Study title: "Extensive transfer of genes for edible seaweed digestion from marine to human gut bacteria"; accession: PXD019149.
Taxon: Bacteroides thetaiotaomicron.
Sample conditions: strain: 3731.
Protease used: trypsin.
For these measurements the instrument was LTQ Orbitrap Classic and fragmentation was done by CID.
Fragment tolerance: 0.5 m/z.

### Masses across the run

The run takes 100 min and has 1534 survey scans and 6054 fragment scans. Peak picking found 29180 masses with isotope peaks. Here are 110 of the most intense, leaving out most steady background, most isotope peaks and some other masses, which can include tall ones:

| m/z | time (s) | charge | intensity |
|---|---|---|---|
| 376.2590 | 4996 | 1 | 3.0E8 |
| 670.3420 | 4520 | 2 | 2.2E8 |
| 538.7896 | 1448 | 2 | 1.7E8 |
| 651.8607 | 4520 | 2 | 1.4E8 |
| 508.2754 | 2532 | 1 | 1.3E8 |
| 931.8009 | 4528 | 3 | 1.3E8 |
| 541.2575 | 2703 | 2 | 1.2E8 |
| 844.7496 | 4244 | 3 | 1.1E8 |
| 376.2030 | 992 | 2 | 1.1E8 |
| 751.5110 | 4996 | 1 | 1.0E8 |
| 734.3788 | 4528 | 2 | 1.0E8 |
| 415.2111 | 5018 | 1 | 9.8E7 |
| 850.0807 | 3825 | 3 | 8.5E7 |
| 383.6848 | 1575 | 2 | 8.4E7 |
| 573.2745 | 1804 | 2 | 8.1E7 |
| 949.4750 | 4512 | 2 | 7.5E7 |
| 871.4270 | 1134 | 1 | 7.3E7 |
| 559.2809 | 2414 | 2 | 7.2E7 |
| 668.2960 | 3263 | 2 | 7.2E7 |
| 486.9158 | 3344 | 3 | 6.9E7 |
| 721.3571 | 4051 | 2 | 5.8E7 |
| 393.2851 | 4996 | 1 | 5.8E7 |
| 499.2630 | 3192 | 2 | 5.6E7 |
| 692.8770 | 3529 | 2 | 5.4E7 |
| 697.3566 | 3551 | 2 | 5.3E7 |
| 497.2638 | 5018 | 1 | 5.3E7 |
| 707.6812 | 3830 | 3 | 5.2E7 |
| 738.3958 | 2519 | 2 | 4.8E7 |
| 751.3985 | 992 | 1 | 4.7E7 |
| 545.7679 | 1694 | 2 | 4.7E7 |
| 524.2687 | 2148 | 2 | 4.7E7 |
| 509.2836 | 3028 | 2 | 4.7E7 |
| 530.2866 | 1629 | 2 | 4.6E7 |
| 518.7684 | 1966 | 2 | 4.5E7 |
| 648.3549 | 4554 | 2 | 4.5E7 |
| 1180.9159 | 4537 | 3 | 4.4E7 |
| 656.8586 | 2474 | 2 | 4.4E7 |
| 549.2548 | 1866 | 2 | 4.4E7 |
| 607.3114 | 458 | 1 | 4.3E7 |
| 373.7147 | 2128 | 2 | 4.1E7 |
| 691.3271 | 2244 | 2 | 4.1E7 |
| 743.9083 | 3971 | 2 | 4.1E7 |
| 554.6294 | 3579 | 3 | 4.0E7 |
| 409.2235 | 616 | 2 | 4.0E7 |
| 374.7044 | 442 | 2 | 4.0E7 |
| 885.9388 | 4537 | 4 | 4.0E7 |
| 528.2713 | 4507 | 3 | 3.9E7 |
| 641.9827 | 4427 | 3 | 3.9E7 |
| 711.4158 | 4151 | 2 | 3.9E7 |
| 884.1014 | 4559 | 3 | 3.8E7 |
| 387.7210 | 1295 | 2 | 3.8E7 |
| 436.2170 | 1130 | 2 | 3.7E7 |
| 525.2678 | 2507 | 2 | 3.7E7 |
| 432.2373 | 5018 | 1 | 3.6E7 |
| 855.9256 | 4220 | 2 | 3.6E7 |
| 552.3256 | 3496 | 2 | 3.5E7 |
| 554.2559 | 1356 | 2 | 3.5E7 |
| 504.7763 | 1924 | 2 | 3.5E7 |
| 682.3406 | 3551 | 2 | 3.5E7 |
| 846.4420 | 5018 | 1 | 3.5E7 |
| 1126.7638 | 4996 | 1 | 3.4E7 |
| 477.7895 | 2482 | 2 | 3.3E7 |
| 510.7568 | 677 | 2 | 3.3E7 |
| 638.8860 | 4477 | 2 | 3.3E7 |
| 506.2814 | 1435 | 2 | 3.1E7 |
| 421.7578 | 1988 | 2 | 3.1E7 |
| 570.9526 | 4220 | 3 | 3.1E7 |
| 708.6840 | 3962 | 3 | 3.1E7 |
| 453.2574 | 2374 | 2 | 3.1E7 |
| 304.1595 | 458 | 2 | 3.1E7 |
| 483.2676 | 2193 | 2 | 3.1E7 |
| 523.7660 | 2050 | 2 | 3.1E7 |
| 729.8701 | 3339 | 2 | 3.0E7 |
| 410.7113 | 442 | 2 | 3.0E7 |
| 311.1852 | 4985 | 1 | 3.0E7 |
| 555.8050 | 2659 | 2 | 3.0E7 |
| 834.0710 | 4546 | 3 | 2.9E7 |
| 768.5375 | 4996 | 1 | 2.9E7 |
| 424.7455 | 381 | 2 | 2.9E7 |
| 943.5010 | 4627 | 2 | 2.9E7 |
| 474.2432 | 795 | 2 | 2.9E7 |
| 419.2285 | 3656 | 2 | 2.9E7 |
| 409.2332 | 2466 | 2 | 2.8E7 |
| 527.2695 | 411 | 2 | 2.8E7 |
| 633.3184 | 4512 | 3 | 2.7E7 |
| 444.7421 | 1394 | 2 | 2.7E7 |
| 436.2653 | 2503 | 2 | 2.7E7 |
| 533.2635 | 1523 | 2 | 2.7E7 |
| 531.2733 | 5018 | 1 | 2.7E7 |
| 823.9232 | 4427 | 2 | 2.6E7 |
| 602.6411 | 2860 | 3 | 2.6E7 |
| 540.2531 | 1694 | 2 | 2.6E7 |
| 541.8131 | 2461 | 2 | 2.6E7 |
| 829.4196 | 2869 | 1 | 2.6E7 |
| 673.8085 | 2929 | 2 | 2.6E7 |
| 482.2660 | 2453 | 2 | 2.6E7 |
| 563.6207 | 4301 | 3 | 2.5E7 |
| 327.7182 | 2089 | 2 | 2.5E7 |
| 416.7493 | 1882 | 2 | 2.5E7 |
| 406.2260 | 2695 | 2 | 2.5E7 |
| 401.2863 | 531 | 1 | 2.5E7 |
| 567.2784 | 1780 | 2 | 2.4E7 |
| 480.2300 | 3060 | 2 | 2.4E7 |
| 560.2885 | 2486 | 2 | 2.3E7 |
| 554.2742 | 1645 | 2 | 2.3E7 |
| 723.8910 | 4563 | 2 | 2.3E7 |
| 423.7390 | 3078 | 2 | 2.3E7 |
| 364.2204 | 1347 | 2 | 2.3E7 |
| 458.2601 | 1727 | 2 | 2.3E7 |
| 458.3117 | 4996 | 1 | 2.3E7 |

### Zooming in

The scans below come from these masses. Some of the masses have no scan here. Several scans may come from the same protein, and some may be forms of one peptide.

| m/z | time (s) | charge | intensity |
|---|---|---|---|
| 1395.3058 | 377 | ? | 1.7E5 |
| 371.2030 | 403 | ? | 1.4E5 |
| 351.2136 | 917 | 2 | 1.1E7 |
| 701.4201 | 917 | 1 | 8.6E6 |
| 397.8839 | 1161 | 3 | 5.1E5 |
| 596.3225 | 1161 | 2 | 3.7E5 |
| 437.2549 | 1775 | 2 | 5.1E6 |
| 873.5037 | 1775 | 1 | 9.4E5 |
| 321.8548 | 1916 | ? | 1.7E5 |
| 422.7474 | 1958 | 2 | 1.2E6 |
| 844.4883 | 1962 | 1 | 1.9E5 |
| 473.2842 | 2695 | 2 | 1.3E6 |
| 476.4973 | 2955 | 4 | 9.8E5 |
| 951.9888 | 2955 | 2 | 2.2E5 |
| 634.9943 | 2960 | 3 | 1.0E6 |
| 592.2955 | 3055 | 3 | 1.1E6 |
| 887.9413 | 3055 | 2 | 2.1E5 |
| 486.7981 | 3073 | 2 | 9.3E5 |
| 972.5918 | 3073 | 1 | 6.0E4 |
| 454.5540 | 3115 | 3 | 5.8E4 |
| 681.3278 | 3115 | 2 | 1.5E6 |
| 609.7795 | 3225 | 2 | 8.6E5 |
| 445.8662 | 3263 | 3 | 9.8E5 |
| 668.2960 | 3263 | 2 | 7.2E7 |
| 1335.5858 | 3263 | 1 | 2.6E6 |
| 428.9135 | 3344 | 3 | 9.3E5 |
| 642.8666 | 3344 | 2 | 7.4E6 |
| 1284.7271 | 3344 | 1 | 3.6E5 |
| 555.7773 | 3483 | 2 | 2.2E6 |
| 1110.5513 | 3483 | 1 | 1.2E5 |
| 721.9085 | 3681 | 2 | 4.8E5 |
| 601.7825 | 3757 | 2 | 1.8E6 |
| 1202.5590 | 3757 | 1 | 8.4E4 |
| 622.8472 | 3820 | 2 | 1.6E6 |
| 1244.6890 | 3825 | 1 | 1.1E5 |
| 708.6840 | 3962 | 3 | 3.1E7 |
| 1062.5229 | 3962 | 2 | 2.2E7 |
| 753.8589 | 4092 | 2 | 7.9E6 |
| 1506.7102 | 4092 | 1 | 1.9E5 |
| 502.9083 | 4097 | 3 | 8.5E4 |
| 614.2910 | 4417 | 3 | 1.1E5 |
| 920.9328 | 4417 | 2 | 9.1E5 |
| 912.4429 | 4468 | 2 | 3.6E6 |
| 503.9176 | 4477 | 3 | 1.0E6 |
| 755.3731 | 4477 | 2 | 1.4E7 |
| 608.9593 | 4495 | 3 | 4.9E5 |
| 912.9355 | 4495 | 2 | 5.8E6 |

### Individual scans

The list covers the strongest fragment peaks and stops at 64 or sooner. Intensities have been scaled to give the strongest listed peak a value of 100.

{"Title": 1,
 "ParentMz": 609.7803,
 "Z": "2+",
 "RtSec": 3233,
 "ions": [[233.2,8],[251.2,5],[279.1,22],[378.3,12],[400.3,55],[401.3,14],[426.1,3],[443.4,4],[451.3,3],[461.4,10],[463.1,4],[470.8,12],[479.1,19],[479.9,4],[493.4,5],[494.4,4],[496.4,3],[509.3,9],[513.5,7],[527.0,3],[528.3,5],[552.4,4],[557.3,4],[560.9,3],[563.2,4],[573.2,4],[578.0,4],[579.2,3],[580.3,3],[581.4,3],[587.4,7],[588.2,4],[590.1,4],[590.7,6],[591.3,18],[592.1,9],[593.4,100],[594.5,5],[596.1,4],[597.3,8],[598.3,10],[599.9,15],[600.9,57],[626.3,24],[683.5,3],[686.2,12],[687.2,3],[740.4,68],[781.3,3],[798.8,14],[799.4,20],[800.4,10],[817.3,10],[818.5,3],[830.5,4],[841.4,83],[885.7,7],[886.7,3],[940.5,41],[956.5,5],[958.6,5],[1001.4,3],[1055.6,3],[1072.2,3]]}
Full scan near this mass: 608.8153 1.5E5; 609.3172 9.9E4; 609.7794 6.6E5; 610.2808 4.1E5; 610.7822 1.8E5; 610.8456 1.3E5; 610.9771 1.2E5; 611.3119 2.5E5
Labelled peaks:
496.4 y(4)
593.4 y(5) +P
740.4 y(6) +F
841.4 y(7) +T
940.5 y(8) +V
470.8 y(8)(2+)
1055.6 y(9) +D
528.3 y(9)(2+)
279.1 b(2) +YD
378.3 b(3) +V
479.1 b(4) +T
626.3 b(5) +F
1001.4 b(8) +PM[+15.9949]M
461.4 b(4)-H2O
251.2 a(2)
451.3 a(4)
598.3 a(5)
600.9 prec-H2O(2+)
594.5 y(5) 13C
Top hit: YDVTFPM[+15.9949]MAK
Confidence in the match: possible
Not ruled out: YDVTFPMM[+15.9949]AK [possible]
The peaks do not settle the modification site.
From: Glutathione peroxidase (BatF92_04570, A0A679HFA0)

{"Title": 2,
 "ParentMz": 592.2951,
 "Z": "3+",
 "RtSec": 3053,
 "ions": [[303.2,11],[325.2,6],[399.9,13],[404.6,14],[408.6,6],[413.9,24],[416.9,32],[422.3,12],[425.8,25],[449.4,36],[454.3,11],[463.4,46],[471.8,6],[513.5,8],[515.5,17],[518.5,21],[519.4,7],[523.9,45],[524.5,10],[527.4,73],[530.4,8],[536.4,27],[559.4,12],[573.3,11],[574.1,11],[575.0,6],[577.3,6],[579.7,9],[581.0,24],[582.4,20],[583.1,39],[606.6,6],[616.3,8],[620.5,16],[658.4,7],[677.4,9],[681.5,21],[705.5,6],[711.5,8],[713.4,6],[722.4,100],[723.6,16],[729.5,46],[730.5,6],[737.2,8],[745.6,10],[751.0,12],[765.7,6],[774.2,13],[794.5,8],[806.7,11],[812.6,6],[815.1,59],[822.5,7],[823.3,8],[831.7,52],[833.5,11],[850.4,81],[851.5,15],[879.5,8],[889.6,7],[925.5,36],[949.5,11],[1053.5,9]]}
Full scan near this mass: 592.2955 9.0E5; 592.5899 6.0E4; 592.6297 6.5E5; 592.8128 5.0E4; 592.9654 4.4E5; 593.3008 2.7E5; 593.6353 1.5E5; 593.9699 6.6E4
Labelled peaks:
422.3 y(3) +FQK
536.4 y(4) +N
722.4 y(5) +W
850.4 y(6) +Q
425.8 y(6)(2+)
949.5 y(7) +V
523.9 y(8)(2+) +P
559.4 y(9)(2+) +A
681.5 y(11)(2+) +ED
745.6 y(12)(2+) +K
774.2 y(13)(2+) +G
831.7 y(14)(2+) +N[+0.9840]
658.4 b(6)
729.5 b(7) +A
413.9 b(8)(2+) +P
925.5 b(9) +V
463.4 b(9)(2+)
1053.5 b(10) +Q
527.4 b(10)(2+)
620.5 b(11)(2+) +W
677.4 b(12)(2+) +N
751.0 b(13)(2+) +F
815.1 b(14)(2+) +Q
833.5 y(6)-NH3
822.5 y(14)-H2O(2+)
454.3 b(9)-H2O(2+)
518.5 b(10)-H2O(2+)
723.6 y(5) 13C
730.5 b(7) 13C
851.5 y(6) 13C
Top hit: LN[+0.9840]GKEDAPVQWNFQK
Confidence in the match: probable
Not ruled out: none found
From: Glutathione peroxidase (BatF92_04570, A0A679HFA0)

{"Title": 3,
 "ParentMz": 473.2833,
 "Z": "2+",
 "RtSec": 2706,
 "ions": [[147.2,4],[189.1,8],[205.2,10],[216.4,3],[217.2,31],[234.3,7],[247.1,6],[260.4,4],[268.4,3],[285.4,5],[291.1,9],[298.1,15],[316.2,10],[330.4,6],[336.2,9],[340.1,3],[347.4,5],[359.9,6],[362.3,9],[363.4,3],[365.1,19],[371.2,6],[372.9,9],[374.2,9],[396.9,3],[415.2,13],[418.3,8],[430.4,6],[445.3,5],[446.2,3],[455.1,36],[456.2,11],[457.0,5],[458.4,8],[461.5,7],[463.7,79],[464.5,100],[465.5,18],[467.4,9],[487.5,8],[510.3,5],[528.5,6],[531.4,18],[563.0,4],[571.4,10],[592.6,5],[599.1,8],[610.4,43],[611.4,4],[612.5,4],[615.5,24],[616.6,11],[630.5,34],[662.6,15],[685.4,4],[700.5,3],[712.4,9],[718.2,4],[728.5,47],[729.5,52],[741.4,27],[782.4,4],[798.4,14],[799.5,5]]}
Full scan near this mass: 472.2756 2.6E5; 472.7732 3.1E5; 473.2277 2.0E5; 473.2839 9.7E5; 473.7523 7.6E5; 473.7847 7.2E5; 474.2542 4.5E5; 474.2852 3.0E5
Labelled peaks:
147.2 y(1) +K
234.3 y(2) +S
347.4 y(3) +I
418.3 y(4) +A
531.4 y(5) +L
630.5 y(6) +V
729.5 y(7) +V
217.2 b(2) +DT
316.2 b(3) +V
415.2 b(4) +V
712.4 b(7) +LAI
799.5 b(8) +S
298.1 b(3)-H2O
510.3 b(5)-H2O
189.1 a(2)
571.4 a(6)
464.5 prec-H2O(2+)
Top hit: DTVVLAISK
Confidence in the match: confident
Not ruled out: none found
From: Thiol peroxidase (tpx, A0A0P0FKD8)

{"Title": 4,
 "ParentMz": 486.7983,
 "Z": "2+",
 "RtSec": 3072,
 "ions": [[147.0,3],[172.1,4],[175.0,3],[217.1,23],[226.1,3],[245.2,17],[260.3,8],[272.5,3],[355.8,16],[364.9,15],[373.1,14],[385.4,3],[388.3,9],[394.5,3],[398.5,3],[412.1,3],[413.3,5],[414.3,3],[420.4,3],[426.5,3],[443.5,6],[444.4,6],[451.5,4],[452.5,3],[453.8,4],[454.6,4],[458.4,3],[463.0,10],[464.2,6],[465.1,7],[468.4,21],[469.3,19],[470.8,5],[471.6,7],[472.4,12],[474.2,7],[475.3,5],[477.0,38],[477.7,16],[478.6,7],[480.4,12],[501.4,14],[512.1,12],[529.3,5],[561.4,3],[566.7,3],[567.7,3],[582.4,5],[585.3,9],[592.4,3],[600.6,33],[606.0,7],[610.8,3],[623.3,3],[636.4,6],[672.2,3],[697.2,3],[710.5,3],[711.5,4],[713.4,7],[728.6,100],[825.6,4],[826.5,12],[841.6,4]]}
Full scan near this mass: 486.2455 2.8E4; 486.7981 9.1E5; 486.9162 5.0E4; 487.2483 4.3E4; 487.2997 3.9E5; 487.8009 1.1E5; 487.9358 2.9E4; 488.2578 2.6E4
Labelled peaks:
260.3 y(2) +LK
388.3 y(3) +Q
501.4 y(4) +I
600.6 y(5) +V
728.6 y(6) +Q
364.9 y(6)(2+)
841.6 y(7) +I
245.2 b(2) +MI
373.1 b(3) +Q
472.4 b(4) +V
585.3 b(5) +I
713.4 b(6) +Q
826.5 b(7) +L
710.5 y(6)-H2O
711.5 y(6)-NH3
217.1 a(2)
477.7 prec-H2O(2+)
Top hit: MIQVIQLK
Confidence in the match: confident
Not ruled out: none found
From: N-acetyltransferase domain-containing protein (DW011_22075, A0A0P0EV81)

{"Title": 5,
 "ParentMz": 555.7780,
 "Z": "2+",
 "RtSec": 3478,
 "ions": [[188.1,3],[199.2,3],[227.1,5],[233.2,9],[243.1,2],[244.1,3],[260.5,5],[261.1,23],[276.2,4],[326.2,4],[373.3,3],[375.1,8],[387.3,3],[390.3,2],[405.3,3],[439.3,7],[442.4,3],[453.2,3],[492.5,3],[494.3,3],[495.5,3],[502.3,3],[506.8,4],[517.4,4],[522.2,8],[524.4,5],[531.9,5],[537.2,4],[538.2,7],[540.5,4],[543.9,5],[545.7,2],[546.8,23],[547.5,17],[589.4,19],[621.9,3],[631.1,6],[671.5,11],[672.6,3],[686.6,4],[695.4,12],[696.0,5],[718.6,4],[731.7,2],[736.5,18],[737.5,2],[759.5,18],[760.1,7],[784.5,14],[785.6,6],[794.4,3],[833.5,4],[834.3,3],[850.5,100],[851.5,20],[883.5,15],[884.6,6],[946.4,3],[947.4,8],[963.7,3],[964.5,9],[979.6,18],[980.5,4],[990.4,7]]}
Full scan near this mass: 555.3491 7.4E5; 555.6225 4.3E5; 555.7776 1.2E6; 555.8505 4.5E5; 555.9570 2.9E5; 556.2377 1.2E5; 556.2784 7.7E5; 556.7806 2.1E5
Labelled peaks:
373.3 y(3) +LIK
502.3 y(4) +E
589.4 y(5) +S
736.5 y(6) +F
850.5 y(7) +N
979.6 y(8) +E
261.1 b(2) +ME
375.1 b(3) +N
522.2 b(4) +F
964.5 b(8)
947.4 b(8)-NH3
233.2 a(2)
494.3 a(4)
546.8 prec-H2O(2+)
737.5 y(6) 13C
851.5 y(7) 13C
980.5 y(8) 13C
Top hit: MENFSELIK
Confidence in the match: confident
Not ruled out: none found
From: Nitroreductase (nfrA1_2, A0A0N7I9S5)

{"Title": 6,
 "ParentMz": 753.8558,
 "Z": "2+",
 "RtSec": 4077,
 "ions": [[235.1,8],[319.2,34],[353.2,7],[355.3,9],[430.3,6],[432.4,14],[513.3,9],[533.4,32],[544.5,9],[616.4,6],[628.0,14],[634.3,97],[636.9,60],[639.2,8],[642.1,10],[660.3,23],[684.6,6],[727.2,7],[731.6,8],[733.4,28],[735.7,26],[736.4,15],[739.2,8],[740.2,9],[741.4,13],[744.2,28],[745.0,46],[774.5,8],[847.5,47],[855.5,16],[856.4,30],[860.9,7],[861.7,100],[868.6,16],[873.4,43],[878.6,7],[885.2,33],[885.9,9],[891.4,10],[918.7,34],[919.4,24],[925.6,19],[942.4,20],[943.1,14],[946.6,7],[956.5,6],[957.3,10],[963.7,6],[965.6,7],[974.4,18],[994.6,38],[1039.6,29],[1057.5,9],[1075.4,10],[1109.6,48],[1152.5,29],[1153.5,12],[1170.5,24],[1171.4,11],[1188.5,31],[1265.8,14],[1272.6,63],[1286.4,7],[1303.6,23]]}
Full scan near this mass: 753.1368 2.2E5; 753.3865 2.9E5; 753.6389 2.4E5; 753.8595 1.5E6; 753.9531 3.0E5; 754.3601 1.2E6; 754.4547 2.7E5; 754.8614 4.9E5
Labelled peaks:
319.2 y(3) +DGK
432.4 y(4) +I
533.4 y(5) +T
634.3 y(6) +T
733.4 y(7) +V
847.5 y(8) +N
994.6 y(9) +F
1109.6 y(10) +D
1272.6 y(11) +Y
636.9 y(11)(2+)
235.1 b(2) +SF
513.3 b(4) +YD
660.3 b(5) +F
774.5 b(6) +N
873.4 b(7) +V
974.4 b(8) +T
1075.4 b(9) +T
1188.5 b(10) +I
1303.6 b(11) +D
616.4 y(6)-H2O
628.0 y(11)-H2O(2+)
642.1 b(5)-H2O
956.5 b(8)-H2O
957.3 b(8)-NH3
1057.5 b(9)-H2O
1170.5 b(10)-H2O
946.6 a(8)
745.0 prec-H2O(2+)
1171.4 b(10)-H2O 13C
Top hit: SFYDFNVTTIDGK
Confidence in the match: confident
Not ruled out: none found
From: Glutathione peroxidase (BatF92_04570, A0A679HFA0)

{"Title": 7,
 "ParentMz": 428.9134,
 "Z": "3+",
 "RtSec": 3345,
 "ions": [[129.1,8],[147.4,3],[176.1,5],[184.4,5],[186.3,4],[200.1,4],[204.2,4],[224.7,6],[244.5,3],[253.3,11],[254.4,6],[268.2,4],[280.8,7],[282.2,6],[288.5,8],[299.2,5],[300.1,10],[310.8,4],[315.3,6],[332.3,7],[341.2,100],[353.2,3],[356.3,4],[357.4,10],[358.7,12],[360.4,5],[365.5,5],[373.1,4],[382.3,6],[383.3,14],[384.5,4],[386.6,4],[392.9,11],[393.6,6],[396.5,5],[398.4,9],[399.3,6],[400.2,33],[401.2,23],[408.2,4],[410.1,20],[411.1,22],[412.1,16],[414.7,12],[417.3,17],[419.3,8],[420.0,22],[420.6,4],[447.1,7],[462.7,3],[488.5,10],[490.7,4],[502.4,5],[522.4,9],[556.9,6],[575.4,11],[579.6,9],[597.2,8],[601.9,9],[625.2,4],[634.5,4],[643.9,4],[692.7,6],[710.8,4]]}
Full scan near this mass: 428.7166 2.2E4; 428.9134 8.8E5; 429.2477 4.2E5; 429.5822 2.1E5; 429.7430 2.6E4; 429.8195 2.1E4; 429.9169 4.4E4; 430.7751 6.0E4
Labelled peaks:
360.4 y(3) +NAR
488.5 y(4) +Q
575.4 y(5) +S
288.5 y(5)(2+)
522.4 y(9)(2+)
Top hit: QILEIISQNAR
Confidence in the match: probable
Not ruled out: none found
From: Transcriptional regulator (asnC_2, A0A0P0F8W2)

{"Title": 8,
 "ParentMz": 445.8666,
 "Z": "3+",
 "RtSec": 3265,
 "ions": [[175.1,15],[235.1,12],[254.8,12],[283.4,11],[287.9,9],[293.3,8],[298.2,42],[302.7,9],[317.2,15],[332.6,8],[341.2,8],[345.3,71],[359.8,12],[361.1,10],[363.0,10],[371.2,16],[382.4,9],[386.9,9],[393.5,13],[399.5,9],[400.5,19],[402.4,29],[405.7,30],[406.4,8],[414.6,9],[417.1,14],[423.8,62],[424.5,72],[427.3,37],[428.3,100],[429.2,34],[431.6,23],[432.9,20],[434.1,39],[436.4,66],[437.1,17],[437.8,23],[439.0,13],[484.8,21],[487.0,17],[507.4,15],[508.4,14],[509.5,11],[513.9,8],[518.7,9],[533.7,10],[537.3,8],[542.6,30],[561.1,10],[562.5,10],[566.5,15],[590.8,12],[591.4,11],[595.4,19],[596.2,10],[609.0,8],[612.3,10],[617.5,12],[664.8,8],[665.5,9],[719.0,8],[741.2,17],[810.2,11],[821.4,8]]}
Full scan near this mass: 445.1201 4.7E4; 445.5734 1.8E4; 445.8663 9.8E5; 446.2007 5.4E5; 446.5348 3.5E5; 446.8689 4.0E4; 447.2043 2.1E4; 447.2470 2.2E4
Labelled peaks:
175.1 y(1) +R
345.3 y(3) +GL
595.4 y(5) +SY
298.2 y(5)(2+)
363.0 y(6)(2+) +E
235.1 b(2) +FS
612.3 b(5) +DFD
741.2 b(6) +E
371.2 b(6)(2+)
414.6 b(7)(2+) +S
405.7 b(7)-H2O(2+)
Top hit: FSDFDESYGLR
Confidence in the match: confident
Not ruled out: none found
From: Thiol peroxidase (tpx, A0A0P0FKD8)

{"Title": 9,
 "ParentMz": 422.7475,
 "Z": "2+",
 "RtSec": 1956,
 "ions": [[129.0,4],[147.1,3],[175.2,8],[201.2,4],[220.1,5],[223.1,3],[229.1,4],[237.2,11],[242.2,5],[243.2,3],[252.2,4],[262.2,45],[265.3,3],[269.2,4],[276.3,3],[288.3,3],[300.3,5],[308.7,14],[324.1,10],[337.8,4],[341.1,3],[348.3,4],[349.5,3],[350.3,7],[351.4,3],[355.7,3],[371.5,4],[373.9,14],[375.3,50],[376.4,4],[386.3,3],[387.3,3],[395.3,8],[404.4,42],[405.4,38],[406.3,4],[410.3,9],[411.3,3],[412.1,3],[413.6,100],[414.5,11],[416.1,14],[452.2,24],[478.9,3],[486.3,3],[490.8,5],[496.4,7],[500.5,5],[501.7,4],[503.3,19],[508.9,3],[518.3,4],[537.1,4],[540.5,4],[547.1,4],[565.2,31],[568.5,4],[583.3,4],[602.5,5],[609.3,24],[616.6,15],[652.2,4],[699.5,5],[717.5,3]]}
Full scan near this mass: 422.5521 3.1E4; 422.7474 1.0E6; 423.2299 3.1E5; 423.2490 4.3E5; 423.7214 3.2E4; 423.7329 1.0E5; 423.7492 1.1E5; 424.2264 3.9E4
Labelled peaks:
175.2 y(1) +R
262.2 y(2) +S
375.3 y(3) +I
503.3 y(4) +Q
616.6 y(5) +L
308.7 y(5)(2+)
229.1 b(2) +EV
486.3 y(4)-NH3
201.2 a(2)
413.6 prec-H2O(2+)
376.4 y(3) 13C
Top hit: EVLQISR
Confidence in the match: probable
Not ruled out: none found
From: Small ribosomal subunit protein uS2 (rpsB, Q8A0Z4)

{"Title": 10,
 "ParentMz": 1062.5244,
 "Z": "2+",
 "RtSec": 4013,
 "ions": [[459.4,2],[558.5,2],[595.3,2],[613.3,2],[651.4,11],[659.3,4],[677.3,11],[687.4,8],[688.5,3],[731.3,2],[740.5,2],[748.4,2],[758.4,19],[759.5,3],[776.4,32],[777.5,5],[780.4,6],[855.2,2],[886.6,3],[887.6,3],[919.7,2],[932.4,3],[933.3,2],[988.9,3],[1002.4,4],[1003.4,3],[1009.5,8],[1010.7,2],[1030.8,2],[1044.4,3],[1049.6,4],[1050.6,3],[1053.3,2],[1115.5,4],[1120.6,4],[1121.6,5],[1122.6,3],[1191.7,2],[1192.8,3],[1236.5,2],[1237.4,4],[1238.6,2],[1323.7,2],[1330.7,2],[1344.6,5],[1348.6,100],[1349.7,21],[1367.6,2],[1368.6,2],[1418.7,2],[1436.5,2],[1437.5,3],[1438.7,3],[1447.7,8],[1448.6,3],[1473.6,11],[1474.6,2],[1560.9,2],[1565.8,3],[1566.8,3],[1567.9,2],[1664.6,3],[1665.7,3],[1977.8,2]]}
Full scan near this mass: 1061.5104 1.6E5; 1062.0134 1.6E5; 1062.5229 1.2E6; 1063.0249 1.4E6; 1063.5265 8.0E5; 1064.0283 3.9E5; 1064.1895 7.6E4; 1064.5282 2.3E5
Labelled peaks:
651.4 y(5)
780.4 y(6) +E
1009.5 y(8) +TQ
1348.6 y(11) +PEI
1447.7 y(12) +V
1560.9 y(13) +L
677.3 b(6)
776.4 b(7) +V
1002.4 b(9) +PE
1115.5 b(10) +I
1344.6 b(12) +TQ
1473.6 b(13) +E
1977.8 b(17)
659.3 b(6)-H2O
758.4 b(7)-H2O
748.4 a(7)
759.5 b(7)-H2O 13C
777.5 b(7) 13C
1003.4 b(9) 13C
1010.7 y(8) 13C
1349.7 y(11) 13C
1448.6 y(12) 13C
1474.6 b(13) 13C
Top hit: VAYTELVPEITQEPDYEK
Confidence in the match: probable
Not ruled out: none found
From: Thiol peroxidase (tpx, A0A0P0FKD8)

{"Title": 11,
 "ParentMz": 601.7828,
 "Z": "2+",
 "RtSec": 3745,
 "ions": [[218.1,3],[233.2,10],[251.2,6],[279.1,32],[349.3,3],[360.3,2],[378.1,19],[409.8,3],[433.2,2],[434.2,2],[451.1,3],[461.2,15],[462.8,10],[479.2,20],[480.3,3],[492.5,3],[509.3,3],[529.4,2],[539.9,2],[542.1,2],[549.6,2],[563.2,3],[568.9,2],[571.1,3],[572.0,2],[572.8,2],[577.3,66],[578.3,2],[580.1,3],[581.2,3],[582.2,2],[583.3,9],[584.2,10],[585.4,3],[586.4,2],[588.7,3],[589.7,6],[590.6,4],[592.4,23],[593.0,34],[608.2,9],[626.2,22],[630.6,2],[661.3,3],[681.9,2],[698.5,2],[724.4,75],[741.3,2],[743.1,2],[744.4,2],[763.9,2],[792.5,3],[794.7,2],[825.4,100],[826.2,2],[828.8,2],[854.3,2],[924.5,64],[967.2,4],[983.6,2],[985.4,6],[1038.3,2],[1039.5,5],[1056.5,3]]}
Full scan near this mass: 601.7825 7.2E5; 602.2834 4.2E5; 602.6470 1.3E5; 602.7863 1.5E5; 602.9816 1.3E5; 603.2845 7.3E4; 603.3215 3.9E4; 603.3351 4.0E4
Labelled peaks:
218.1 y(2) +AK
349.3 y(3) +M
577.3 y(5) +PM
724.4 y(6) +F
825.4 y(7) +T
924.5 y(8) +V
462.8 y(8)(2+)
1039.5 y(9) +D
279.1 b(2) +YD
378.1 b(3) +V
479.2 b(4) +T
626.2 b(5) +F
854.3 b(7) +PM
985.4 b(8) +M
1056.5 b(9) +A
461.2 b(4)-H2O
608.2 b(5)-H2O
251.2 a(2)
593.0 prec-H2O(2+)
578.3 y(5) 13C
Top hit: YDVTFPMMAK
Confidence in the match: confident
Not ruled out: none found
From: Glutathione peroxidase (BatF92_04570, A0A679HFA0)

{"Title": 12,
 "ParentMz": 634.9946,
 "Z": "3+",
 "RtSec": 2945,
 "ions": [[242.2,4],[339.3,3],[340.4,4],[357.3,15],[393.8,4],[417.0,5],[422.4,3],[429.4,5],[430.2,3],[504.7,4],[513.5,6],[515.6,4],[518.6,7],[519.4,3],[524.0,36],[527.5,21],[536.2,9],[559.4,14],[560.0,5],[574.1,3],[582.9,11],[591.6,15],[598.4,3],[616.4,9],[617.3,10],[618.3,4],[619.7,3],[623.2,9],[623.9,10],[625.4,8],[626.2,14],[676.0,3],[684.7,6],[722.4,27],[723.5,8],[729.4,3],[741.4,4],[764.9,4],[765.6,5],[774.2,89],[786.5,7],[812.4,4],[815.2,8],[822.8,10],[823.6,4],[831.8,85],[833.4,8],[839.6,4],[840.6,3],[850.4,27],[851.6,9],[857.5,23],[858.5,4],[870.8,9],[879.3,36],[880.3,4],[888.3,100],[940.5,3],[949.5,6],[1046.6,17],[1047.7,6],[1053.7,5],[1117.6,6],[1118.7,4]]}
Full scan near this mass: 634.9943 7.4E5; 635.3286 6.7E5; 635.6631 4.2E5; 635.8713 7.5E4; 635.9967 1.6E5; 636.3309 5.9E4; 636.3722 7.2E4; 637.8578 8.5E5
Relative to scan 2, this peptide measures about 128.10 Da heavier. The peaks in common include that scan's y(4), y(5), y(6), y(7), y(8)(2+), y(9)(2+), y(13)(2+) and y(14)(2+). Shifted by that mass, divided by the ion's charge: scan 2's b(6) to 786.5 (b(7) here), b(7) to 857.5 (b(8) here), b(9) to 1053.7 (b(10) here), b(9)(2+) to 527.5 (b(10)(2+) here), b(10)(2+) to 591.6 (b(11)(2+) here).
Labelled peaks:
422.4 y(3) +FQK
536.2 y(4) +N
722.4 y(5) +W
850.4 y(6) +Q
949.5 y(7) +V
1046.6 y(8) +P
524.0 y(8)(2+)
1117.6 y(9) +A
559.4 y(9)(2+)
774.2 y(13)(2+)
831.8 y(14)(2+) +N[+0.9840]
888.3 y(15)(2+) +L
242.2 b(2) +KL
357.3 b(3) +N[+0.9840]
786.5 b(7)
393.8 b(7)(2+)
857.5 b(8) +A
429.4 b(8)(2+)
1053.7 b(10) +PV
527.5 b(10)(2+)
591.6 b(11)(2+) +Q
741.4 b(13)(2+) +WN
815.2 b(14)(2+) +F
879.3 b(15)(2+) +Q
833.4 y(6)-NH3
339.3 b(3)-H2O
723.5 y(5) 13C
851.6 y(6) 13C
858.5 b(8) 13C
1047.7 y(8) 13C
1118.7 y(9) 13C
Top hit: KLN[+0.9840]GKEDAPVQWNFQK
Confidence in the match: probable
Not ruled out: none found
From: Glutathione peroxidase (BatF92_04570, A0A679HFA0)

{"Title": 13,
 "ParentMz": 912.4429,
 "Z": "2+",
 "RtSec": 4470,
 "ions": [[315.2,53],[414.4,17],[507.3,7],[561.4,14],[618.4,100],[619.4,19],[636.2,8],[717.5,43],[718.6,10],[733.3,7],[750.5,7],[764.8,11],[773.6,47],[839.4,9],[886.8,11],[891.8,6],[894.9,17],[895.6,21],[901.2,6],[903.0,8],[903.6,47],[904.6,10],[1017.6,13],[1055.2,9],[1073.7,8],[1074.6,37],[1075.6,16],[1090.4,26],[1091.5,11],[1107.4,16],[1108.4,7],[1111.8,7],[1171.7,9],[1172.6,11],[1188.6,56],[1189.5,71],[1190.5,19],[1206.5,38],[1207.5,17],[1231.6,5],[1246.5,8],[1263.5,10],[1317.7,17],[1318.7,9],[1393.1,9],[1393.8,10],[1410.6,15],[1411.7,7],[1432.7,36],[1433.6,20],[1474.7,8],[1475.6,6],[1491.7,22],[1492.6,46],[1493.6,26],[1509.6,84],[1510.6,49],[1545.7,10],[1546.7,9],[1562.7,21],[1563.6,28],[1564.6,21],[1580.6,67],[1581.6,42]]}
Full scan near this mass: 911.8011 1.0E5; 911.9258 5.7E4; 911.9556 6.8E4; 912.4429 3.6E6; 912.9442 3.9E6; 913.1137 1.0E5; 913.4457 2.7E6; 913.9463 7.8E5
Labelled peaks:
315.2 y(3) +APK
414.4 y(4) +V
561.4 y(5) +F
618.4 y(6) +G
717.5 y(7) +V
1017.6 y(9) +NW
1074.6 y(10) +G
1188.6 y(11) +N
1317.7 y(12) +E
1432.7 y(13) +D
1545.7 y(14) +I
773.6 y(14)(2+)
507.3 b(4)
636.2 b(5) +E
750.5 b(6) +N
1107.4 b(9) +GNW
1206.5 b(10) +V
1263.5 b(11) +G
1410.6 b(12) +F
1509.6 b(13) +V
1580.6 b(14) +A
1171.7 y(11)-NH3
733.3 b(6)-NH3
1090.4 b(9)-NH3
1189.5 b(10)-NH3
1246.5 b(11)-NH3
1491.7 b(13)-H2O
1562.7 b(14)-H2O
1563.6 b(14)-NH3
619.4 y(6) 13C
718.6 y(7) 13C
1075.6 y(10) 13C
1091.5 b(9)-NH3 13C
1108.4 b(9) 13C
1190.5 b(10)-NH3 13C
1207.5 b(10) 13C
1318.7 y(12) 13C
1411.7 b(12) 13C
1433.6 y(13) 13C
1510.6 b(13) 13C
1546.7 y(14) 13C
1564.6 b(14)-NH3 13C
1581.6 b(14) 13C
Top hit: FMIDENGNWVGFVAPK
Confidence in the match: confident
Not ruled out: none found
From: Glutathione peroxidase (BatF92_04570, A0A679HFA0)

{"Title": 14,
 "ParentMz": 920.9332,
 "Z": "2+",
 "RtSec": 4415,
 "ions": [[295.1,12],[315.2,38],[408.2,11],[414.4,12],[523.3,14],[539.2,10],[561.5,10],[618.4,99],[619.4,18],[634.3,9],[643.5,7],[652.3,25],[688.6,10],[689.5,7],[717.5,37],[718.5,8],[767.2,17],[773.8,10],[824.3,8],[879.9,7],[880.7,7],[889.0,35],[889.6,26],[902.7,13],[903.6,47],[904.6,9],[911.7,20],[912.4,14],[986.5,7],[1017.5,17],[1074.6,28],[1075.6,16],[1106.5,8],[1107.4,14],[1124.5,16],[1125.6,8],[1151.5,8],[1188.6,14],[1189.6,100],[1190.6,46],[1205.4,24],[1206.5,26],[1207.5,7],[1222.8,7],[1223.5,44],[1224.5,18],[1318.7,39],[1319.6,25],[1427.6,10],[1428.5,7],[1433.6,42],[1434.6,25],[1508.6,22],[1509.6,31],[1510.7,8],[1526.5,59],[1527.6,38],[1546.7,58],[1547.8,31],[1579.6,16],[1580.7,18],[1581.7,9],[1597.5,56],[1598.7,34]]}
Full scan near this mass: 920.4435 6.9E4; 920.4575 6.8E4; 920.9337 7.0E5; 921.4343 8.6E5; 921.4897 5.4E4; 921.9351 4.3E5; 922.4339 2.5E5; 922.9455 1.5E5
Compared with scan 13, this peptide measures about 16.98 Da heavier. The peaks in common include scan 13's y(3), y(4), y(5), y(6), y(7), y(9) and y(10). Shifted by that mass: scan 13's b(6) to 767.2, b(9) to 1124.5, b(10) to 1223.5, b(12) to 1427.6, b(13) to 1526.5.
Labelled peaks:
315.2 y(3) +APK
414.4 y(4) +V
561.5 y(5) +F
618.4 y(6) +G
717.5 y(7) +V
903.6 y(8) +W
1017.5 y(9) +N
1074.6 y(10) +G
1189.6 y(11) +N[+0.9840]
1318.7 y(12) +E
1433.6 y(13) +D
1546.7 y(14) +I
295.1 b(2) +FM[+15.9949]
408.2 b(3) +I
523.3 b(4) +D
652.3 b(5) +E
767.2 b(6) +N[+0.9840]
824.3 b(7) +G
1124.5 b(9) +NW
1223.5 b(10) +V
1427.6 b(12) +GF
1526.5 b(13) +V
634.3 b(5)-H2O
1106.5 b(9)-H2O
1107.4 b(9)-NH3
1206.5 b(10)-NH3
1580.7 b(14)-NH3
619.4 y(6) 13C
718.5 y(7) 13C
904.6 y(8) 13C
1075.6 y(10) 13C
1125.6 b(9) 13C
1190.6 y(11) 13C
1207.5 b(10)-NH3 13C
1224.5 b(10) 13C
1319.6 y(12) 13C
1428.5 b(12) 13C
1434.6 y(13) 13C
1527.6 b(13) 13C
1547.8 y(14) 13C
1581.7 b(14)-NH3 13C
Top hit: FM[+15.9949]IDEN[+0.9840]GNWVGFVAPK
Confidence in the match: confident
Not ruled out: none found
From: Glutathione peroxidase (BatF92_04570, A0A679HFA0)

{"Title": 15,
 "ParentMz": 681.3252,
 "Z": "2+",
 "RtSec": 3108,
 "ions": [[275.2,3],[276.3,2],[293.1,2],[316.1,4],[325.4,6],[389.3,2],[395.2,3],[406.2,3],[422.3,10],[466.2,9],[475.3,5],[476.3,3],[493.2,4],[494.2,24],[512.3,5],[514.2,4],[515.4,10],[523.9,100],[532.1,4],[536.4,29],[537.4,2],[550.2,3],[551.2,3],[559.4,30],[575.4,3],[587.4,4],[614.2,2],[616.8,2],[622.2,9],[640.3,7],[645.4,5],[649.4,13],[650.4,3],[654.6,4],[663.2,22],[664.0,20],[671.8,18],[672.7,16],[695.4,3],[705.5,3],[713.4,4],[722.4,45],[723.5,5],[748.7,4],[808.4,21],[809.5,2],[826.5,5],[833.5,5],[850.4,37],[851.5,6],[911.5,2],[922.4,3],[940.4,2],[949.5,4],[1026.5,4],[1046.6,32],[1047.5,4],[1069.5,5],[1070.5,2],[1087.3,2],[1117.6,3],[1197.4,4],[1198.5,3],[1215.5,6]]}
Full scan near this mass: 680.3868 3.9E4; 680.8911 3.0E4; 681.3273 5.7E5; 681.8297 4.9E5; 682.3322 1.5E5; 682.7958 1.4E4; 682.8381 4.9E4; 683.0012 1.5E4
Compared with scan 2, this peptide measures about 413.23 Da lighter. Recurring here: scan 2's y(3), y(4), y(5), y(6), y(7), y(8)(2+) and y(9)(2+). Moved by the same mass, divided by the ion's charge: that scan's b(7) to 316.1 (b(3) here), b(9) to 512.3 (b(5) here), b(10) to 640.3 (b(6) here), y(11)(2+) to 475.3 (y(7)(2+) here).
Labelled peaks:
275.2 y(2) +QK
422.3 y(3) +F
536.4 y(4) +N
722.4 y(5) +W
850.4 y(6) +Q
949.5 y(7) +V
475.3 y(7)(2+)
1046.6 y(8) +P
523.9 y(8)(2+)
1117.6 y(9) +A
559.4 y(9)(2+)
316.1 b(3) +EDA
512.3 b(5) +PV
640.3 b(6) +Q
826.5 b(7) +W
940.4 b(8) +N
833.5 y(6)-NH3
395.2 b(4)-H2O
494.2 b(5)-H2O
622.2 b(6)-H2O
808.4 b(7)-H2O
922.4 b(8)-H2O
1069.5 b(9)-H2O
537.4 y(4) 13C
723.5 y(5) 13C
851.5 y(6) 13C
1047.5 y(8) 13C
Top hit: EDAPVQWNFQK
Confidence in the match: confident
Not ruled out: none found
From: Glutathione peroxidase (BatF92_04570, A0A679HFA0)

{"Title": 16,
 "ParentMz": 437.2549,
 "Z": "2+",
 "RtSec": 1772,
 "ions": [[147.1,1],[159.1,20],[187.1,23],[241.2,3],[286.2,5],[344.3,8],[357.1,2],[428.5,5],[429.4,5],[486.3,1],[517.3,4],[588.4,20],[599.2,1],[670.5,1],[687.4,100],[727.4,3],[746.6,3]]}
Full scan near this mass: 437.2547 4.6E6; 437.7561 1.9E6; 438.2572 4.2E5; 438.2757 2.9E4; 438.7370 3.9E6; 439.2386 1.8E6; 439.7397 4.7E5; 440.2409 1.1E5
Labelled peaks:
147.1 y(1) +K
517.3 y(4) +ELQ
588.4 y(5) +A
687.4 y(6) +V
344.3 y(6)(2+)
187.1 b(2) +SV
286.2 b(3) +V
357.1 b(4) +A
486.3 b(5) +E
727.4 b(7) +LQ
159.1 a(2)
Top hit: SVVAELQK
Confidence in the match: confident
Not ruled out: none found
From: Transcriptional regulator (asnC_2, A0A0P0F8W2)

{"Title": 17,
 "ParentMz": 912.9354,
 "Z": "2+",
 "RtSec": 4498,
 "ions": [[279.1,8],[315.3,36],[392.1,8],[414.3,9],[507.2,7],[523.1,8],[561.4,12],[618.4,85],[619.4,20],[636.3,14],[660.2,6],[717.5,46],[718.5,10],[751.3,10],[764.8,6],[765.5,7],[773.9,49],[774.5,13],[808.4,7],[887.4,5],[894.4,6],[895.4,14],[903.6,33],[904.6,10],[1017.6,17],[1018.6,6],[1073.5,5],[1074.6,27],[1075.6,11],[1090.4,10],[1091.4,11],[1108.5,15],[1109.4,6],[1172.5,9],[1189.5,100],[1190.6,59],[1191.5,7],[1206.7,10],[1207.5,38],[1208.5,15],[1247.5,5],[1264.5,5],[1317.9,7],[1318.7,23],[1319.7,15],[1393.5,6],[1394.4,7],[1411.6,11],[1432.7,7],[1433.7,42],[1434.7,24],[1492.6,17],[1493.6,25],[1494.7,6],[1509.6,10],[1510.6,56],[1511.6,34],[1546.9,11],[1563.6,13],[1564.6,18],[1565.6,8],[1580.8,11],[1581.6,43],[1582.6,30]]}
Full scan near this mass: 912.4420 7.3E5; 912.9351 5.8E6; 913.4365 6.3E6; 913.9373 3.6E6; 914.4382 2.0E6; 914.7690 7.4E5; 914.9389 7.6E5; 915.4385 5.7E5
Against scan 13, this peptide measures about 0.98 Da heavier. Shared peaks include that scan's y(3), y(4), y(5), y(6), y(7), y(9), y(10) and y(14)(2+).
Labelled peaks:
315.3 y(3) +APK
414.3 y(4) +V
561.4 y(5) +F
618.4 y(6) +G
717.5 y(7) +V
903.6 y(8) +W
1017.6 y(9) +N
1074.6 y(10) +G
1318.7 y(12) +EN[+0.9840]
1433.7 y(13) +D
1546.9 y(14) +I
773.9 y(14)(2+)
279.1 b(2) +FM
392.1 b(3) +I
507.2 b(4) +D
636.3 b(5) +E
751.3 b(6) +N[+0.9840]
808.4 b(7) +G
1108.5 b(9) +NW
1207.5 b(10) +V
1264.5 b(11) +G
1411.6 b(12) +F
1510.6 b(13) +V
1581.6 b(14) +A
1172.5 y(11)-NH3
764.8 y(14)-H2O(2+)
1090.4 b(9)-H2O
1091.4 b(9)-NH3
1247.5 b(11)-NH3
1393.5 b(12)-H2O
1492.6 b(13)-H2O
1493.6 b(13)-NH3
1564.6 b(14)-NH3
894.4 a(8)
1189.5 y(11) or b(10)-H2O
619.4 y(6) 13C
718.5 y(7) 13C
904.6 y(8) 13C
1018.6 y(9) 13C
1075.6 y(10) 13C
1109.4 b(9) 13C
1208.5 b(10) 13C
1319.7 y(12) 13C
1434.7 y(13) 13C
1494.7 b(13)-NH3 13C
1511.6 b(13) 13C
1565.6 b(14)-NH3 13C
1582.6 b(14) 13C
Top hit: FMIDEN[+0.9840]GNWVGFVAPK
Confidence in the match: confident
Not ruled out: none found
From: Glutathione peroxidase (BatF92_04570, A0A679HFA0)

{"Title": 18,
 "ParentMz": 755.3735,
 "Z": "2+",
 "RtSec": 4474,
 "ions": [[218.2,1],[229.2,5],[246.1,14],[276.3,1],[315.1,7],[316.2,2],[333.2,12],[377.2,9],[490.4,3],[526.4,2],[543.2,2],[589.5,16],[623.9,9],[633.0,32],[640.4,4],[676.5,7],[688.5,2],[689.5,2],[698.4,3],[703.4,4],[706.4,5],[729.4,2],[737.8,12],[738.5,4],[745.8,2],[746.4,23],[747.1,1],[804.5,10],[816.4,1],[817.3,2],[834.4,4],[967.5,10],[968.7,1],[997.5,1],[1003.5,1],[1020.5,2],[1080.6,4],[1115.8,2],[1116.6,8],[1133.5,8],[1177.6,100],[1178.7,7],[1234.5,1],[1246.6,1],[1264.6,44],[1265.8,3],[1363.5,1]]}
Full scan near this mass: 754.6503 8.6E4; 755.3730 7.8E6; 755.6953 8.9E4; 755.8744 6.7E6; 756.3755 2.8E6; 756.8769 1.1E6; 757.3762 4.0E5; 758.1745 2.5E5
Labelled peaks:
377.2 y(3) +TEK
490.4 y(4) +L
676.5 y(5) +W
804.5 y(6) +Q
967.5 y(7) +Y
1080.6 y(8) +L
1177.6 y(9) +P
589.5 y(9)(2+)
1264.6 y(10) +S
633.0 y(10)(2+)
698.4 y(11)(2+) +M
246.1 b(2) +NM
333.2 b(3) +S
543.2 b(5) +PL
706.4 b(6) +Y
834.4 b(7) +Q
1020.5 b(8) +W
1133.5 b(9) +L
623.9 y(10)-H2O(2+)
229.2 b(2)-NH3
315.1 b(3)-H2O
817.3 b(7)-NH3
1003.5 b(8)-NH3
1116.6 b(9)-NH3
746.4 prec-H2O(2+)
968.7 y(7) 13C
1178.7 y(9) 13C
1265.8 y(10) 13C
Top hit: NMSPLYQWLTEK
Confidence in the match: confident
Not ruled out: none found
From: Glutathione peroxidase (BatF92_04570, A0A679HFA0)

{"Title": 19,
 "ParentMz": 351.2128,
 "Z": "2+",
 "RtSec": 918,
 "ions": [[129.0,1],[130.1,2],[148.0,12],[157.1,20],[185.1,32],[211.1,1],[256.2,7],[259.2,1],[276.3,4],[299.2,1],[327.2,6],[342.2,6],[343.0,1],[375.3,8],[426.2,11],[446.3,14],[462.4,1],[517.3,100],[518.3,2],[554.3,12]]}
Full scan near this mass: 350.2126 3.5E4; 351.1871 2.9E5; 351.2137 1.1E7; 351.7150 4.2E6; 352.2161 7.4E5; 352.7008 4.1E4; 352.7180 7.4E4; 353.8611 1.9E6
Labelled peaks:
148.0 y(1) +E
276.3 y(2) +K
375.3 y(3) +V
446.3 y(4) +A
517.3 y(5) +A
185.1 b(2) +AL
256.2 b(3) +A
327.2 b(4) +A
426.2 b(5) +V
554.3 b(6) +K
157.1 a(2)
342.2 prec-H2O(2+)
518.3 y(5) 13C
Top hit: ALAAVKE
Confidence in the match: confident
Not ruled out: none found
From: Thiol peroxidase (tpx, A0A0P0FKD8)

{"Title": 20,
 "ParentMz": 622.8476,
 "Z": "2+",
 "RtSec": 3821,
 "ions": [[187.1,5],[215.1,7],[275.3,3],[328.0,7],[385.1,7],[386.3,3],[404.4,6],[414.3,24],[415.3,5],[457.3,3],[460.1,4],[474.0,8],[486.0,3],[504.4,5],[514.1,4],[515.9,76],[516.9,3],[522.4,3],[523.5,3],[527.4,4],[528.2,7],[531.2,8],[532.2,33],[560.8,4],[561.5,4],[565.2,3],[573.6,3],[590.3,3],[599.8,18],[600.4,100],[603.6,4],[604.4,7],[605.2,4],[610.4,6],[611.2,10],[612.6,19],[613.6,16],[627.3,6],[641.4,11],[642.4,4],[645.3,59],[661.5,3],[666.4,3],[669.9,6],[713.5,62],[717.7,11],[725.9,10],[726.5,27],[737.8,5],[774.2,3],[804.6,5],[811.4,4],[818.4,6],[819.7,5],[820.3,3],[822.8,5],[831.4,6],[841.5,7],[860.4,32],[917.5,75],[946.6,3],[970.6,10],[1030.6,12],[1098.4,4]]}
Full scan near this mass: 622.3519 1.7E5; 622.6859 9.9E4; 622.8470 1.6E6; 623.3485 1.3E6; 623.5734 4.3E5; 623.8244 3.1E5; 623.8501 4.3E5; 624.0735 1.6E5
Labelled peaks:
275.3 y(2) +QK
600.4 y(5) +PVE
713.5 y(6) +I
860.4 y(7) +F
917.5 y(8) +G
1030.6 y(9) +I
515.9 y(9)(2+)
215.1 b(2) +DV
328.0 b(3) +I
385.1 b(4) +G
532.2 b(5) +F
645.3 b(6) +I
841.5 b(8) +PV
970.6 b(9) +E
514.1 b(5)-H2O
627.3 b(6)-H2O
187.1 a(2)
Top hit: DVIGFIPVEQK
Confidence in the match: confident
Not ruled out: none found
From: N-acetyltransferase domain-containing protein (DW011_22075, A0A0P0EV81)

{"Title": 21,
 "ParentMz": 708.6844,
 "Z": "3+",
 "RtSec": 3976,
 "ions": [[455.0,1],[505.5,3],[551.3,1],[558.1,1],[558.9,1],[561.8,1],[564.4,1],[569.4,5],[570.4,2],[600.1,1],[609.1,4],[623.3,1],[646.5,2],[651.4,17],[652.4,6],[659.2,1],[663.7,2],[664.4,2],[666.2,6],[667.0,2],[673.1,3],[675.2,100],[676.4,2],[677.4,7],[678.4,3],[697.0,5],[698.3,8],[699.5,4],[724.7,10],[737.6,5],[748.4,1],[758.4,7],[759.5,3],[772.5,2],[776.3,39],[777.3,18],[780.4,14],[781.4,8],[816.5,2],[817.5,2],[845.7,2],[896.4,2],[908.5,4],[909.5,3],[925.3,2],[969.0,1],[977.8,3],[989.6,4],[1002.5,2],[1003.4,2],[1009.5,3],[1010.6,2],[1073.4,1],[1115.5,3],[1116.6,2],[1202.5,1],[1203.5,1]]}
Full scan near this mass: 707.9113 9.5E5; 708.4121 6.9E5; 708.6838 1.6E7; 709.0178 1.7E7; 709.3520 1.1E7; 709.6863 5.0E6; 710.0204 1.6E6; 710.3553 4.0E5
The same neutral mass as scan 10, at another charge. Recurring here: that scan's b(6), b(7), y(5), y(6) and y(8).
Labelled peaks:
651.4 y(5)
780.4 y(6) +E
908.5 y(7) +Q
1009.5 y(8) +T
675.2 y(11)(2+) +PEI
724.7 y(12)(2+) +V
677.4 b(6)
776.3 b(7) +V
609.1 b(11)(2+)
673.1 b(12)(2+) +Q
737.6 b(13)(2+) +E
925.3 b(16)(2+) +PDY
989.6 b(17)(2+) +E
758.4 b(7)-H2O
652.4 y(5) 13C
678.4 b(6) 13C
759.5 b(7)-H2O 13C
777.3 b(7) 13C
781.4 y(6) 13C
909.5 y(7) 13C
1010.6 y(8) 13C
Top hit: VAYTELVPEITQEPDYEK
Confidence in the match: confident
Not ruled out: none found
From: Thiol peroxidase (tpx, A0A0P0FKD8)

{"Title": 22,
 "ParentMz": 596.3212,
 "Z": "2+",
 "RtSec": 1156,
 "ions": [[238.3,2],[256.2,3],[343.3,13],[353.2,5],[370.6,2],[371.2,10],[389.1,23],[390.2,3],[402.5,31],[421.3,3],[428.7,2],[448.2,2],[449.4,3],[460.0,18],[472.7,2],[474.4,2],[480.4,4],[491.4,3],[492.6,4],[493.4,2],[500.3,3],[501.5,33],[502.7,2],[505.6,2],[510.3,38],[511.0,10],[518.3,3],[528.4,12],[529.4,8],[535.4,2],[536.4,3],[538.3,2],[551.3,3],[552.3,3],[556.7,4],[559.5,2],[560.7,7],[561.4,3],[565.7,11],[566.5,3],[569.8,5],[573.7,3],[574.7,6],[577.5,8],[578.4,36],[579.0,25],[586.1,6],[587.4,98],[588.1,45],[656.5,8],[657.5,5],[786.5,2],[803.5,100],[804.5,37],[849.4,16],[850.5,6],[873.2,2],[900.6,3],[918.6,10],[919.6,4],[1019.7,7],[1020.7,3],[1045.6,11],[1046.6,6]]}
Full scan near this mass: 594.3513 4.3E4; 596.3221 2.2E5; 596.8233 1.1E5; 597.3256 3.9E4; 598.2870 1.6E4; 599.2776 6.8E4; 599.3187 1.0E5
Labelled peaks:
343.3 y(3) +PVK
528.4 y(5) +GQ
656.5 y(6) +K
803.5 y(7) +F
402.5 y(7)(2+)
918.6 y(8) +N[+0.9840]
460.0 y(8)(2+)
1019.7 y(9) +T
510.3 y(9)(2+)
389.1 b(4)
536.4 b(5) +F
849.4 b(8) +KGQ
1045.6 b(10) +PV
786.5 y(7)-NH3
900.6 y(8)-H2O
501.5 y(9)-H2O(2+)
256.2 b(3)-H2O
371.2 b(4)-H2O
518.3 b(5)-H2O
587.4 prec-H2O(2+)
390.2 b(4) 13C
804.5 y(7) 13C
850.5 b(8) 13C
919.6 y(8) 13C
1020.7 y(9) 13C
1046.6 b(10) 13C
Top hit: ATTN[+0.9840]FKGQPVK
Confidence in the match: probable
Not ruled out: none found
From: Thiol peroxidase (tpx, A0A0P0FKD8)

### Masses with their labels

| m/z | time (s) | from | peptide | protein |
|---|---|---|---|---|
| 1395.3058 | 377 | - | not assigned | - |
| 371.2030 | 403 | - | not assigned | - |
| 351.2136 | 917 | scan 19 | ALAAVKE | tpx |
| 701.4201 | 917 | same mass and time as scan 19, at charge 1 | ALAAVKE | tpx |
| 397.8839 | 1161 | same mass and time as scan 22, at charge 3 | ATTN[+0.9840]FKGQPVK | tpx |
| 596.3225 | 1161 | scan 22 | ATTN[+0.9840]FKGQPVK | tpx |
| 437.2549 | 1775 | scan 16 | SVVAELQK | Transcriptional regulator (A0A0P0F8W2) |
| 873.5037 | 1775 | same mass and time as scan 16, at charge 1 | SVVAELQK | Transcriptional regulator (A0A0P0F8W2) |
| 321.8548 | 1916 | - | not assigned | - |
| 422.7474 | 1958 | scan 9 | EVLQISR | rpsB |
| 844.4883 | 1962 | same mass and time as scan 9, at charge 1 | EVLQISR | rpsB |
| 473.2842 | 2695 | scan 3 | DTVVLAISK | tpx |
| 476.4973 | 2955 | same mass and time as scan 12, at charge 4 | KLN[+0.9840]GKEDAPVQWNFQK | Glutathione peroxidase (A0A679HFA0) |
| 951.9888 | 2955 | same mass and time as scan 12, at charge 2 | KLN[+0.9840]GKEDAPVQWNFQK | Glutathione peroxidase (A0A679HFA0) |
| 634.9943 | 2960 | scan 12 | KLN[+0.9840]GKEDAPVQWNFQK | Glutathione peroxidase (A0A679HFA0) |
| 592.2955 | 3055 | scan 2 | LN[+0.9840]GKEDAPVQWNFQK | Glutathione peroxidase (A0A679HFA0) |
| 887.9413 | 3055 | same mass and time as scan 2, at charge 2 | LN[+0.9840]GKEDAPVQWNFQK | Glutathione peroxidase (A0A679HFA0) |
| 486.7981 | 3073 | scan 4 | MIQVIQLK | N-acetyltransferase domain-containing protein (A0A0P0EV81) |
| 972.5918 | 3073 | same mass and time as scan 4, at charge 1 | MIQVIQLK | N-acetyltransferase domain-containing protein (A0A0P0EV81) |
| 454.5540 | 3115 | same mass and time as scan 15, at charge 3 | EDAPVQWNFQK | Glutathione peroxidase (A0A679HFA0) |
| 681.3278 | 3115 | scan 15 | EDAPVQWNFQK | Glutathione peroxidase (A0A679HFA0) |
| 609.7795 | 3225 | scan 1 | YDVTFPM[+15.9949]MAK (site uncertain) | Glutathione peroxidase (A0A679HFA0) |
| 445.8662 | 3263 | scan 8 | FSDFDESYGLR | tpx |
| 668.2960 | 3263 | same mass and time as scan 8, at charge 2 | FSDFDESYGLR | tpx |
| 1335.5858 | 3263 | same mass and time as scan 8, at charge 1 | FSDFDESYGLR | tpx |
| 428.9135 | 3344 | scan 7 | QILEIISQNAR | Transcriptional regulator (A0A0P0F8W2) |
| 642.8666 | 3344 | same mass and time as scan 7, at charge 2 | QILEIISQNAR | Transcriptional regulator (A0A0P0F8W2) |
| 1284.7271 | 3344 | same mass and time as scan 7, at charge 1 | QILEIISQNAR | Transcriptional regulator (A0A0P0F8W2) |
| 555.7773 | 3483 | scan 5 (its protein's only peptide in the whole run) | MENFSELIK | Nitroreductase (A0A0N7I9S5) (rests on one peptide) |
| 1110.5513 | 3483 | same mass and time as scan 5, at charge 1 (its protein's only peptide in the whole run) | MENFSELIK | Nitroreductase (A0A0N7I9S5) (rests on one peptide) |
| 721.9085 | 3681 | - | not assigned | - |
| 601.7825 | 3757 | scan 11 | YDVTFPMMAK | Glutathione peroxidase (A0A679HFA0) |
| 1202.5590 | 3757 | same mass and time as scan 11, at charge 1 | YDVTFPMMAK | Glutathione peroxidase (A0A679HFA0) |
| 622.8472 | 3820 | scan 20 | DVIGFIPVEQK | N-acetyltransferase domain-containing protein (A0A0P0EV81) |
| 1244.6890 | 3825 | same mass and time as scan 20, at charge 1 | DVIGFIPVEQK | N-acetyltransferase domain-containing protein (A0A0P0EV81) |
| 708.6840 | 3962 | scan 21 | VAYTELVPEITQEPDYEK | tpx |
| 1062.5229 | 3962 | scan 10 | VAYTELVPEITQEPDYEK | tpx |
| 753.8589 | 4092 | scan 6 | SFYDFNVTTIDGK | Glutathione peroxidase (A0A679HFA0) |
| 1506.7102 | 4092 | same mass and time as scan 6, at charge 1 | SFYDFNVTTIDGK | Glutathione peroxidase (A0A679HFA0) |
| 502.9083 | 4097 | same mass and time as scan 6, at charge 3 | SFYDFNVTTIDGK | Glutathione peroxidase (A0A679HFA0) |
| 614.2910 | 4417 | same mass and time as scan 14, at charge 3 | FM[+15.9949]IDEN[+0.9840]GNWVGFVAPK | Glutathione peroxidase (A0A679HFA0) |
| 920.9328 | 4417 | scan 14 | FM[+15.9949]IDEN[+0.9840]GNWVGFVAPK | Glutathione peroxidase (A0A679HFA0) |
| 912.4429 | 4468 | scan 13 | FMIDENGNWVGFVAPK | Glutathione peroxidase (A0A679HFA0) |
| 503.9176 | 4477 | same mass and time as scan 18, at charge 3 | NMSPLYQWLTEK | Glutathione peroxidase (A0A679HFA0) |
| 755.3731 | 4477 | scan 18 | NMSPLYQWLTEK | Glutathione peroxidase (A0A679HFA0) |
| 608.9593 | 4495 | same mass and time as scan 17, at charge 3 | FMIDEN[+0.9840]GNWVGFVAPK | Glutathione peroxidase (A0A679HFA0) |
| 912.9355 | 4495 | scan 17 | FMIDEN[+0.9840]GNWVGFVAPK | Glutathione peroxidase (A0A679HFA0) |

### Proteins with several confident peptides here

- Scans 1, 2, 6, 11, 12, 13, 14, 15, 17 and 18: 7 peptides of Glutathione peroxidase (BatF92_04570, A0A679HFA0). These scans cover residues 17-29, 100-109 and 116-159 of its 174 residues.
- Scans 3, 8, 10, 19, 21 and 22: 5 peptides of Thiol peroxidase (tpx, A0A0P0FKD8). These scans cover residues 2-12, 76-84, 110-120 and 143-167 of its 167 residues.
- Scans 4 and 20: 2 peptides of N-acetyltransferase domain-containing protein (DW011_22075, A0A0P0EV81). These scans cover residues 1-8 and 52-62 of its 135 residues.
- Scans 7 and 16: 2 peptides of Transcriptional regulator (asnC_2, A0A0P0F8W2). These scans cover residues 10-20 and 82-89 of its 154 residues.